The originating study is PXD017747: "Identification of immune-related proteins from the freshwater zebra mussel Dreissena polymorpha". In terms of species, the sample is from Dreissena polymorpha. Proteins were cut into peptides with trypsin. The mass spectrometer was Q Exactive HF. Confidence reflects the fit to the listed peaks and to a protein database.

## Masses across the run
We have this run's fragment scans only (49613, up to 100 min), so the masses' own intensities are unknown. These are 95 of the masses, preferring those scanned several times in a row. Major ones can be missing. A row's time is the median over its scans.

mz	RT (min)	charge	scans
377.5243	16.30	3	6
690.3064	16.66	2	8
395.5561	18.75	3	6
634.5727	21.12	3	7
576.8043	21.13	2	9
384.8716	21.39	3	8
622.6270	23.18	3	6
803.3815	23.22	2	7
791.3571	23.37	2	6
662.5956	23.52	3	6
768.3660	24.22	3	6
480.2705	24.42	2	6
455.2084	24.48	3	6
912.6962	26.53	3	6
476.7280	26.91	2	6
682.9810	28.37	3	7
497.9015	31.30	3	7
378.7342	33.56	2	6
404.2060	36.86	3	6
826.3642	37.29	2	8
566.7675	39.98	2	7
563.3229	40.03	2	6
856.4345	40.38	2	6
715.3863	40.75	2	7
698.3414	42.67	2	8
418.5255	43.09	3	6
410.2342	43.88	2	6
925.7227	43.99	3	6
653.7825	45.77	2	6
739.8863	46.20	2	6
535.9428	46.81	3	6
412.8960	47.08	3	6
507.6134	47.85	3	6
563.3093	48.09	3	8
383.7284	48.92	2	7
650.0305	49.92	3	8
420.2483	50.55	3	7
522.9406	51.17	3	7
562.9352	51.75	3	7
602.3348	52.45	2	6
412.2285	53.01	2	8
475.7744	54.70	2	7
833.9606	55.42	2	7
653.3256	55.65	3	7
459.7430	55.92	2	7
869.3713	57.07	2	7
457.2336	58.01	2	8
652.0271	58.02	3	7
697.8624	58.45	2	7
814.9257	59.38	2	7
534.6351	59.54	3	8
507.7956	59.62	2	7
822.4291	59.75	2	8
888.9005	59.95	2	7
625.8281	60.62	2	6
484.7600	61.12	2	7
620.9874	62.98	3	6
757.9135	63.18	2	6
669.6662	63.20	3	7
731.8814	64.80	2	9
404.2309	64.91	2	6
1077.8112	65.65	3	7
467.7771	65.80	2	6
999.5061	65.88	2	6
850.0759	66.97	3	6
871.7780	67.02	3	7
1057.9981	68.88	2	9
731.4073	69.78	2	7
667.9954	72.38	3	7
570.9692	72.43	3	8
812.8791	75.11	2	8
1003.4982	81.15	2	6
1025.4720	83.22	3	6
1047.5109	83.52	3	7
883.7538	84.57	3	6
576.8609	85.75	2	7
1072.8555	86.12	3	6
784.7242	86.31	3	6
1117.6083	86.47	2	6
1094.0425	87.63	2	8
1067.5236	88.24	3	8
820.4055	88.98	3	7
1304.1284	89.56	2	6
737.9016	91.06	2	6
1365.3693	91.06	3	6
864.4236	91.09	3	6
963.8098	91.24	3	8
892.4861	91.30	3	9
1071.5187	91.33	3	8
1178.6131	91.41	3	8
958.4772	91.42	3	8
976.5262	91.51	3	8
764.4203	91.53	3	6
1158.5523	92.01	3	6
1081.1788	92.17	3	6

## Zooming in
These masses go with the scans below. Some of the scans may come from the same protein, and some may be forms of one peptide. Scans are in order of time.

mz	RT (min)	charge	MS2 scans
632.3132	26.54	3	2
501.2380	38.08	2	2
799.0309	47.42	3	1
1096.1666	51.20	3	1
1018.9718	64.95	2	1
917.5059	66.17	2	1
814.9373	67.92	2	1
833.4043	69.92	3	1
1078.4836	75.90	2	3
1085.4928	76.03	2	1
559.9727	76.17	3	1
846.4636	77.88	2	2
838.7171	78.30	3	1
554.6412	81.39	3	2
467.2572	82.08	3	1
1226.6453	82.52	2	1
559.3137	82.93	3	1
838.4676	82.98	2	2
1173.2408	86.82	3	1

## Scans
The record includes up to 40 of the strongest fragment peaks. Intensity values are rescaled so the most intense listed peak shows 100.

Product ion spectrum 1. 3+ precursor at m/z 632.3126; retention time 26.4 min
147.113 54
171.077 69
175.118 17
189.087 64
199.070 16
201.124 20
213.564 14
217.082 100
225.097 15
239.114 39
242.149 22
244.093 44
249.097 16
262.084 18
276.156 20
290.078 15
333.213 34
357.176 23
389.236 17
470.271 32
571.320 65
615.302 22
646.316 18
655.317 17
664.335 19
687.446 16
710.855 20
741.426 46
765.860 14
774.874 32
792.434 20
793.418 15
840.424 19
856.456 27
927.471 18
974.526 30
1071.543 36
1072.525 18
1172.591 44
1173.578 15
Sequences that fit: unassigned

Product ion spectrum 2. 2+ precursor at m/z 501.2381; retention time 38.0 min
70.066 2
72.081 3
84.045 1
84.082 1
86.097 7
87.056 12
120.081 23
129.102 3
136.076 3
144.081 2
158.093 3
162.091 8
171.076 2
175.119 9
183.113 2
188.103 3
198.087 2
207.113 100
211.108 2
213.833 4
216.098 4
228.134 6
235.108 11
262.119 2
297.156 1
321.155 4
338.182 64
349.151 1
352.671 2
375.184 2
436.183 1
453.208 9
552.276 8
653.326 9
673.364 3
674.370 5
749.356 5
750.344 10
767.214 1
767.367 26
Sequences that fit: {"SFNTVDYR": "99%"}
Annotation: 175.119: y1; 338.182: y2; 453.208: y3; 552.276: y4; 653.326: y5; 767.367: y6; 235.108: b2; 349.151: b3; 158.093: y1-NH3; 436.183: y3-NH3; 749.356: y6-H2O; 750.344: y6-NH3; 375.184: y6-H2O 2+; 207.113: a2; 321.155: a3; 188.103: int(NT-CO); 198.087: int(NT-H2O); 216.098: int(NT); 262.119: int(FN); 72.081: imm(V); 87.056: imm(N); 120.081: imm(F); 136.076: imm(Y)

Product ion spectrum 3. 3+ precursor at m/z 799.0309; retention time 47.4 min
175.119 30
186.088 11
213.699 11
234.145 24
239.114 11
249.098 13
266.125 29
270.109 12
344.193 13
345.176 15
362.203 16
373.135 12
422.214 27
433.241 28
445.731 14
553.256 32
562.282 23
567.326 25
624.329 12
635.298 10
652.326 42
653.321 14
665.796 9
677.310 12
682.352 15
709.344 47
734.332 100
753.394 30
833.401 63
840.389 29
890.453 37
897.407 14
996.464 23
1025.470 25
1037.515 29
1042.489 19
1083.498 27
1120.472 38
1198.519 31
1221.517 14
Sequences that fit: {"C(cam)DAEYRPLDTHFHADTYKR": "90%"}
Annotation: 175.119: y1; 567.326: y4; 682.352: y5; 753.394: y6; 890.453: y7; 445.731: y7 2+; 1037.515: y8; 1120.472: b9; 1221.517: b10

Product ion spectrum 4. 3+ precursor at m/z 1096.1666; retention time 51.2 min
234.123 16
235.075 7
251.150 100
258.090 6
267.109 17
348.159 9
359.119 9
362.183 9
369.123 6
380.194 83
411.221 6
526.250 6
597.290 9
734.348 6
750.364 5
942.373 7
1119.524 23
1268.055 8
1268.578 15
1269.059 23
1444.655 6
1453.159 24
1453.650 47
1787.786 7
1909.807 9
Sequences that fit: {"LHEPC(cam)LPAQ(deam)C(cam)DAEYRPLDTHFHADTYK isolated at M+1": "55%", "LHEPC(cam)LPAQC(cam)DAEYRPLDTHFHADTYK isolated at M+2": "30%"}
The extra dalton could be deamidation or an isotope peak.
Annotation, taking the likeliest candidate: 411.221: y3; 526.250: y4; 597.290: y5; 734.348: y6; 1119.524: y9; 1268.578: y21 2+; 1453.650: y24 2+; 251.150: b2; 380.194: b3; 750.364: b6; 1444.655: y24-H2O 2+; 362.183: b3-H2O; 1268.055: b21-NH3 2+; 258.090: int(PC(cam)); 267.109: int(HE)

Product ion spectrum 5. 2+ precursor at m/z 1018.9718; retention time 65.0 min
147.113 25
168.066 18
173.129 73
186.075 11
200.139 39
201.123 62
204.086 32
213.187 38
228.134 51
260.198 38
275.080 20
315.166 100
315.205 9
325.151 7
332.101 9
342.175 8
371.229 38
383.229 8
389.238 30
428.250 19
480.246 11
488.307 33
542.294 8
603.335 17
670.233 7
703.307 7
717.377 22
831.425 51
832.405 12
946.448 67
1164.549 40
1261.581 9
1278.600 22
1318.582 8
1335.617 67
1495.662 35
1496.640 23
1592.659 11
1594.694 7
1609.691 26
Sequences that fit: {"SLNLNC(cam)GNFADNNDVELK": "99%"}
Annotation: 147.113: y1; 260.198: y2; 389.238: y3; 488.307: y4; 603.335: y5; 717.377: y6; 831.425: y7; 946.448: y8; 1164.549: y10; 1278.600: y11; 1335.617: y12; 1609.691: y14; 201.123: b2; 315.166: b3; 428.250: b4; 542.294: b5; 371.229: y3-H2O; 1318.582: y12-NH3; 1592.659: y14-NH3; 173.129: a2; 200.139: int(LN-CO); 228.134: int(LN); 275.080: int(NC(cam)); 332.101: int(NC(cam)G); 342.175: int(NLN)

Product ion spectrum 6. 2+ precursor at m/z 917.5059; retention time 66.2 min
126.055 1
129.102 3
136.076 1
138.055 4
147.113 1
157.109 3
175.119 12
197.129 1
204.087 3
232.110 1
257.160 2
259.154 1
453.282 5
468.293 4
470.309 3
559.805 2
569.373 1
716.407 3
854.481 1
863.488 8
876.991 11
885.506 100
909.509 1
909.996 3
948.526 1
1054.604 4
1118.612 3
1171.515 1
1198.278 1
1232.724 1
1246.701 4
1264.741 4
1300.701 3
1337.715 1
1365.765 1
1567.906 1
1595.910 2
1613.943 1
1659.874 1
Sequences that fit: {"RFTTPLPYAAM(ox)VPVVR": "90%"}
Annotation: 175.119: y1; 470.309: y4; 569.373: y5; 716.407: b6; 1118.612: b10; 559.805: b10 2+; 1659.874: b15; 157.109: y1-H2O; 257.160: y2-NH3; 453.282: y4-NH3; 1054.604: y10-CH4SO; 1264.741: y12-CH4SO; 1300.701: b12-CH4SO; 885.506: precursor-CH4SO 2+; 136.076: imm(Y)

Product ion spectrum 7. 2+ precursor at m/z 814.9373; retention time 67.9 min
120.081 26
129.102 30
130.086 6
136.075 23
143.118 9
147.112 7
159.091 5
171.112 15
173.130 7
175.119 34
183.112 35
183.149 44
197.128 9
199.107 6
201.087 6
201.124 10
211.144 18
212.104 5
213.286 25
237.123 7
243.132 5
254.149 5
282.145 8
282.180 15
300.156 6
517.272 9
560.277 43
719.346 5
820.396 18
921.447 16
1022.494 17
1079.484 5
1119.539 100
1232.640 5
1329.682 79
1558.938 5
Sequences that fit: {"VTVPLPTTTW(ox)GPSTR": "75%"}
Annotation: 175.119: y1; 517.272: y5; 719.346: y6; 820.396: y7; 921.447: y8; 1022.494: y9; 1119.539: y10; 560.277: y10 2+; 1232.640: y11; 1329.682: y12; 201.124: b2; 183.112: b2-H2O; 282.180: b3-H2O; 173.130: a2; 171.112: int(PT-CO); 183.149: int(PL-CO); 197.128: int(VP); 199.107: int(PT); 211.144: int(PL); 282.145: int(PTT-H2O); 300.156: int(PTT); 159.091: imm(W)

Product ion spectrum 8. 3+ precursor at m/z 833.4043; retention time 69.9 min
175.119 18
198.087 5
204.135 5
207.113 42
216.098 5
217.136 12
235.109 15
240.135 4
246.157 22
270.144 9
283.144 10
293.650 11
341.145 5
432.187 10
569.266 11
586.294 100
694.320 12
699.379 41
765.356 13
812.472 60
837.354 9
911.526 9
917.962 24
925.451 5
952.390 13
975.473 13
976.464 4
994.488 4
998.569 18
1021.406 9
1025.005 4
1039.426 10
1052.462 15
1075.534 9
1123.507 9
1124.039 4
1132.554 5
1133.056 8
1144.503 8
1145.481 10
Sequences that fit: {"SFNTVDYRSPMSDSVLLPNEAR": "99%"}
Annotation: 175.119: y1; 246.157: y2; 586.294: y5; 293.650: y5 2+; 699.379: y6; 812.472: y7; 911.526: y8; 998.569: y9; 917.962: y16 2+; 975.473: y17 2+; 1025.005: y18 2+; 1075.534: y19 2+; 1132.554: y20 2+; 235.109: b2; 569.266: y5-NH3; 1124.039: y20-NH3 2+; 432.187: b4-H2O; 207.113: a2; 198.087: int(NT-H2O); 216.098: int(NT); 341.145: int(PNE); 1133.056: y20 2+ isotope

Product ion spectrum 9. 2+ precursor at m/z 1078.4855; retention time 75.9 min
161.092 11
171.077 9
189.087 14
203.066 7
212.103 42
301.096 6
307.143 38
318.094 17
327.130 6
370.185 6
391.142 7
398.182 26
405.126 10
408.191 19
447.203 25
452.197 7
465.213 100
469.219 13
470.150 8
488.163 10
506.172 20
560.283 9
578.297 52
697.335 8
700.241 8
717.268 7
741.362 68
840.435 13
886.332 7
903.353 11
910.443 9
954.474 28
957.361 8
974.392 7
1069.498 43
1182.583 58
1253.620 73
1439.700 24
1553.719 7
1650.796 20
Sequences that fit: {"TSSDDPNWALDNVYIGTC(cam)K": "99%"}
Annotation: 307.143: y2; 408.191: y3; 465.213: y4; 578.297: y5; 741.362: y6; 840.435: y7; 954.474: y8; 1069.498: y9; 1182.583: y10; 1253.620: y11; 1439.700: y12; 1650.796: y14; 189.087: b2; 391.142: b4; 506.172: b5; 717.268: b7; 903.353: b8; 974.392: b9; 447.203: y4-H2O; 560.283: y5-H2O; 171.077: b2-H2O; 488.163: b5-H2O; 700.241: b7-NH3; 957.361: b9-NH3; 161.092: a2; 203.066: int(SD); 212.103: int(PN); 318.094: int(SDD); 327.130: int(DPN); 398.182: int(PNW); 405.126: int(SSDD); 469.219: int(PNWA); 697.335: int(PNWALD)

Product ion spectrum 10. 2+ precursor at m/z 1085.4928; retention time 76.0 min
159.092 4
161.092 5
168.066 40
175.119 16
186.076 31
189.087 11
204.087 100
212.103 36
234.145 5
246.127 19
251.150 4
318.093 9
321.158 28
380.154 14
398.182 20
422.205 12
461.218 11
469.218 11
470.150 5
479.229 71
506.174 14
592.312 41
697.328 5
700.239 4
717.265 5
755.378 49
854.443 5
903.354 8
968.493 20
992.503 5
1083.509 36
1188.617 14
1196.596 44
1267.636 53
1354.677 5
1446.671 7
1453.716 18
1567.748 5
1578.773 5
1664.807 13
Compared with scan 9, the neutral mass is about 14.01 Da heavier. Recurring here: scan 9's b2, b5, b7 and b8. Shifted by that mass: scan 9's y2 to 321.158, y3 to 422.205, y4 to 479.229, y5 to 592.312, y6 to 755.378.
Sequences that fit: {"TSSDDPNWALDNVYIGTC(pam)K": "75%"}
Annotation: 321.158: y2; 422.205: y3; 479.229: y4; 592.312: y5; 755.378: y6; 854.443: y7; 968.493: y8; 1083.509: y9; 1196.596: y10; 1267.636: y11; 1453.716: y12; 1567.748: y13; 1664.807: y14; 189.087: b2; 506.174: b5; 717.265: b7; 903.354: b8; 461.218: y4-H2O; 700.239: b7-NH3; 161.092: a2; 212.103: int(PN); 318.093: int(SDD); 398.182: int(PNW); 469.218: int(PNWA); 697.328: int(PNWALD); 159.092: imm(W)

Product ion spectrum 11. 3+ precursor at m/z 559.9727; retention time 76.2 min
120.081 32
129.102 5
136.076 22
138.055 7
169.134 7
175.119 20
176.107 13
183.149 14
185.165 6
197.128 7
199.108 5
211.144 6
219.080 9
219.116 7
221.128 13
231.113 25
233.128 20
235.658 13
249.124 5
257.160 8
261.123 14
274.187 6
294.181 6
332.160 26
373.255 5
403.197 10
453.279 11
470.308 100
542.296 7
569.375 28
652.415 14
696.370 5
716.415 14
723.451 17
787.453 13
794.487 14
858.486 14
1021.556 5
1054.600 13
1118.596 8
Relative to scan 6, the neutral mass is about 156.10 Da lighter. Shared peaks include scan 6's y1, y4 and y5.
Sequences that fit: {"FTTPLPYAAM(ox)VPVVR": "99%"}
Annotation: 175.119: y1; 274.187: y2; 373.255: y3; 470.308: y4; 235.658: y4 2+; 569.375: y5; 716.415: y6; 787.453: y7; 858.486: y8; 1021.556: y9; 1118.596: y10; 249.124: b2; 257.160: y2-NH3; 453.279: y4-NH3; 652.415: y6-CH4SO; 723.451: y7-CH4SO; 794.487: y8-CH4SO; 1054.600: y10-CH4SO; 231.113: b2-H2O; 332.160: b3-H2O; 542.296: b5-H2O; 221.128: a2; 169.134: int(VP-CO); 183.149: int(PL-CO); 197.128: int(VP); 199.108: int(TP); 211.144: int(PL); 219.080: int(AM(ox)); 233.128: int(PY-CO); 261.123: int(PY); 403.197: int(PYAA); 120.081: imm(F); 136.076: imm(Y)

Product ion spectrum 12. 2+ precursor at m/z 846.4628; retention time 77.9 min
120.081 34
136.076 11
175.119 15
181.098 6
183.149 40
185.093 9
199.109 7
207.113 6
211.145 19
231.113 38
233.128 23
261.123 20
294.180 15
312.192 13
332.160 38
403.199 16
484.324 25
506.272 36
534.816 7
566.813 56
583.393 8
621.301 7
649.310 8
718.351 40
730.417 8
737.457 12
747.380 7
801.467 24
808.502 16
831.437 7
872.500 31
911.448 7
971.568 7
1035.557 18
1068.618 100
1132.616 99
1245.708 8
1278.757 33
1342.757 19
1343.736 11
Sequences that fit: no confident match

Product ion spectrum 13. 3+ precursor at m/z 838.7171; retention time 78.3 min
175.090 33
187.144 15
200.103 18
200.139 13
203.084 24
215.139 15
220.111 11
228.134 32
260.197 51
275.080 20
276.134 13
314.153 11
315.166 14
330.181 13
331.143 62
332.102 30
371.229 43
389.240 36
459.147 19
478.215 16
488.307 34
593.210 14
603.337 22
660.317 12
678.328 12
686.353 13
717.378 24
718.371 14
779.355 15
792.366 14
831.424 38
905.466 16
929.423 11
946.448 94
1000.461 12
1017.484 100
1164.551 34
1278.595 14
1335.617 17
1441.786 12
Relative to scan 5, the neutral mass is about 477.20 Da heavier. The peaks in common include scan 5's y4, y5, y6, y7, y8, y10, y11 and y12. Moved by the same mass: scan 5's b2 to 678.328 (b6 here), b3 to 792.366 (b7 here).
Sequences that fit: {"MAQFSLNLNC(cam)GNFADNNDVELK": "99%"}
Annotation: 260.197: y2; 389.240: y3; 488.307: y4; 603.337: y5; 717.378: y6; 831.424: y7; 946.448: y8; 1017.484: y9; 1164.551: y10; 1278.595: y11; 1335.617: y12; 203.084: b2; 331.143: b3; 478.215: b4; 678.328: b6; 792.366: b7; 371.229: y3-H2O; 929.423: y8-NH3; 1000.461: y9-NH3; 660.317: b6-H2O; 175.090: a2; 200.103: int(AQ); 200.139: int(LN-CO); 228.134: int(LN); 275.080: int(NC(cam)); 276.134: int(QF); 315.166: int(SLN); 332.102: int(NC(cam)G); 459.147: int(DNND)

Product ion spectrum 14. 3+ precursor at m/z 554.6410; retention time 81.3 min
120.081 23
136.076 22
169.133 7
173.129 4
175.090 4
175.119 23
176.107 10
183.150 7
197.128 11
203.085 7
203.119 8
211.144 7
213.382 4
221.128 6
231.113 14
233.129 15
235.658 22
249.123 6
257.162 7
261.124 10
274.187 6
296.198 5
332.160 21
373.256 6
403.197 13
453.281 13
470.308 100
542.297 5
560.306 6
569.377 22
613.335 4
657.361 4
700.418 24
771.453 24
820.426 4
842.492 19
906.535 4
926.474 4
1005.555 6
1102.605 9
Relative to scan 11, the neutral mass is about 16.00 Da lighter. Shared peaks include scan 11's b2, y1, y2, y3, y4, y4 2+ and y5. Shifted by that mass: that scan's y6 to 700.418, y7 to 771.453, y8 to 842.492, y9 to 1005.555, y10 to 1102.605.
Sequences that fit: {"FTTPLPYAAMVPVVR": "99%"}
Annotation: 175.119: y1; 274.187: y2; 373.256: y3; 470.308: y4; 235.658: y4 2+; 569.377: y5; 700.418: y6; 771.453: y7; 842.492: y8; 1005.555: y9; 1102.605: y10; 249.123: b2; 560.306: b5; 657.361: b6; 820.426: b7; 257.162: y2-NH3; 453.281: y4-NH3; 231.113: b2-H2O; 332.160: b3-H2O; 542.297: b5-H2O; 221.128: a2; 169.133: int(VP-CO); 175.090: int(AM-CO); 183.150: int(PL-CO); 197.128: int(VP); 203.085: int(AM); 211.144: int(PL); 233.129: int(PY-CO); 261.124: int(PY); 296.198: int(VPV); 403.197: int(PYAA); 613.335: int(PLPYAA); 120.081: imm(F); 136.076: imm(Y)

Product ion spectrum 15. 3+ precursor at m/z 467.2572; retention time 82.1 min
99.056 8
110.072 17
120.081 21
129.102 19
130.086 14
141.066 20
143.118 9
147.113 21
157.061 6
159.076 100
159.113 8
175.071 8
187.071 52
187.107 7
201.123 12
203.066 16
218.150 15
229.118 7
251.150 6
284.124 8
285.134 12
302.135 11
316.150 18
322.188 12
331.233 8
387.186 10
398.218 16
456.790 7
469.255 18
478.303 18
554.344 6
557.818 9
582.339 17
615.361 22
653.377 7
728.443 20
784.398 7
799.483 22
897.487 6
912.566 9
Sequences that fit: {"DAVSDLALHFLAK": "99%"}
Annotation: 147.113: y1; 218.150: y2; 331.233: y3; 478.303: y4; 615.361: y5; 728.443: y6; 799.483: y7; 912.566: y8; 456.790: y8 2+; 557.818: y10 2+; 187.071: b2; 129.102: y1-H2O; 130.086: y1-NH3; 201.123: y2-NH3; 159.076: a2; 159.113: int(VS-CO); 175.071: int(SD-CO); 187.107: int(VS); 203.066: int(SD); 229.118: int(DL); 251.150: int(LH); 284.124: int(VSD-H2O); 285.134: int(HF); 302.135: int(VSD); 316.150: int(SDL); 322.188: int(ALH); 387.186: int(SDLA); 398.218: int(LHF); 469.255: int(ALHF); 110.072: imm(H); 120.081: imm(F)

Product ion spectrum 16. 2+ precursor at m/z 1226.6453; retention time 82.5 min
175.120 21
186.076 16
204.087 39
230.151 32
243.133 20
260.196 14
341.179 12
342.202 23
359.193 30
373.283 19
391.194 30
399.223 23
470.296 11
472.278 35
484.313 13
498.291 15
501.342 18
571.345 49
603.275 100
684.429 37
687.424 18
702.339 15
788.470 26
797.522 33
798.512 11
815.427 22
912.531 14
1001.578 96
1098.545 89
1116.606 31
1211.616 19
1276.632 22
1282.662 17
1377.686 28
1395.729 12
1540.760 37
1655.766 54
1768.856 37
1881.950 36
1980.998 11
Sequences that fit: {"TKELVLLDYTC(cam)N(deam)GGVTWQLLK": "99%"}
Annotation: 260.196: y2; 373.283: y3; 501.342: y4; 687.424: y5; 788.470: y6; 1001.578: y9; 1116.606: y10; 1276.632: y11; 1377.686: y12; 1540.760: y13; 1655.766: y14; 1768.856: y15; 1881.950: y16; 1980.998: y17; 230.151: b2; 359.193: b3; 472.278: b4; 571.345: b5; 684.429: b6; 797.522: b7; 912.531: b8; 484.313: y4-NH3; 341.179: b3-H2O; 243.133: int(EL); 342.202: int(ELV); 470.296: int(KELV)

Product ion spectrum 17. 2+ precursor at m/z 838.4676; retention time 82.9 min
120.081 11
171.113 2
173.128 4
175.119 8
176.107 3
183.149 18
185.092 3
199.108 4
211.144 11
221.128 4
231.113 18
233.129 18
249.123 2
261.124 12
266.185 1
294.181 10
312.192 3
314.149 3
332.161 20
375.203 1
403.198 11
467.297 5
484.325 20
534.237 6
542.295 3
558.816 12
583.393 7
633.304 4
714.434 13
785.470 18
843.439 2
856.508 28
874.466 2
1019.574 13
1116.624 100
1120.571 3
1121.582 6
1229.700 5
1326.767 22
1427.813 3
Sequences that fit: none found

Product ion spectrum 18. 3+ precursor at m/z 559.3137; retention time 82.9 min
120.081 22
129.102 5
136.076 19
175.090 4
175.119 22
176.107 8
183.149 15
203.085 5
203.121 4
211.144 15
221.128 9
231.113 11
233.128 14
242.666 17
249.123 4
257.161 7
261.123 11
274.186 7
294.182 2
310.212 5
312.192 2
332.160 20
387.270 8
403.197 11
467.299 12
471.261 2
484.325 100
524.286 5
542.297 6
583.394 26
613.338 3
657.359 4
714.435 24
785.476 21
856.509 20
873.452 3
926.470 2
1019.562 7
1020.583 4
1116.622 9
Sequences that fit: unidentified

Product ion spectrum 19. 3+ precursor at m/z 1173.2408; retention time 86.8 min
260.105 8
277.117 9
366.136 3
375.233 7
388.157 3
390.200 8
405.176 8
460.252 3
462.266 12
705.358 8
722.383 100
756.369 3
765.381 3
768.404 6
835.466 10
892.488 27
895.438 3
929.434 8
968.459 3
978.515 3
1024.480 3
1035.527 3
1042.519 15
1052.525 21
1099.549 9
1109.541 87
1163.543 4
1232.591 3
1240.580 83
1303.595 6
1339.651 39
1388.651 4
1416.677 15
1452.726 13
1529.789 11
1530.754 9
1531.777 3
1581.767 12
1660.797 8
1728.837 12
Sequences that fit: {"LLTTESM(ox)HIGPGYIMQFELVMGC(cam)GLPYSSLR isolated at M+1": "95%"}
Annotation: 375.233: y3; 462.266: y4; 722.383: y6; 835.466: y7; 892.488: y8; 1052.525: y9; 1109.541: y10; 1240.580: y11; 1339.651: y12; 1452.726: y13; 1581.767: y14; 1728.837: y15; 929.434: b8; 1042.519: b9; 1099.549: b10; 1416.677: b13; 765.381: b14 2+; 1660.797: b15; 968.459: b17 2+; 705.358: y6-NH3; 756.369: b14-H2O 2+; 1024.480: b18-NH3 2+; 260.105: int(MQ); 277.117: int(FE); 390.200: int(FEL); 405.176: int(QFE)

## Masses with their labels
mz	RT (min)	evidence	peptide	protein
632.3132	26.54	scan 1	not assigned	-
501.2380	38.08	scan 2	SFNTVDYR	Reelin (A0A9D4RW06)
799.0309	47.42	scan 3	C(cam)DAEYRPLDTHFHADTYKR	Reelin (A0A9D4RW06)
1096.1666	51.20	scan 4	LHEPC(cam)LPAQ(deam)C(cam)DAEYRPLDTHFHADTYK isolated at M+1 (uncertain)	Reelin (A0A9D4RW06)
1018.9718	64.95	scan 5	SLNLNC(cam)GNFADNNDVELK	Reelin (A0A9D4RW06)
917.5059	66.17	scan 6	RFTTPLPYAAM(ox)VPVVR	Reelin (A0A9D4RW06)
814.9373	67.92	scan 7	VTVPLPTTTW(ox)GPSTR (uncertain)	Reelin (A0A9D4RW06), if the peptide is right
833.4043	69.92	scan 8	SFNTVDYRSPMSDSVLLPNEAR	Reelin (A0A9D4RW06)
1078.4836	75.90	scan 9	TSSDDPNWALDNVYIGTC(cam)K	Reelin (A0A9D4RW06)
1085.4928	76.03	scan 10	TSSDDPNWALDNVYIGTC(pam)K (uncertain)	Reelin (A0A9D4RW06), if the peptide is right
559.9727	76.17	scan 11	FTTPLPYAAM(ox)VPVVR	Reelin (A0A9D4RW06)
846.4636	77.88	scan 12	not assigned	-
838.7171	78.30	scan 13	MAQFSLNLNC(cam)GNFADNNDVELK	Reelin (A0A9D4RW06)
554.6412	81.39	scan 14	FTTPLPYAAMVPVVR	Reelin (A0A9D4RW06)
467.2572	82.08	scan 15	DAVSDLALHFLAK	T-complex protein 1 subunit delta (A0A9D4LKH8)
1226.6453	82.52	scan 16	TKELVLLDYTC(cam)N(deam)GGVTWQLLK	Reelin (A0A9D4RW06)
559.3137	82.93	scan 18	not assigned	-
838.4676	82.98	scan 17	not assigned	-
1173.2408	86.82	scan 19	LLTTESM(ox)HIGPGYIMQFELVMGC(cam)GLPYSSLR isolated at M+1	Reelin (A0A9D4RW06)

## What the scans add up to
- Scans 2, 3, 4, 5, 6, 8, 9, 11, 13, 14, 16 and 19: 11 peptides of Reelin (DPMN_004902, A0A9D4RW06). These scans cover residues 687-708, 720-747, 750-765, 771-789, 905-947 and 1028-1058 of its 1178 residues. Scans 7 and 10 may belong here too.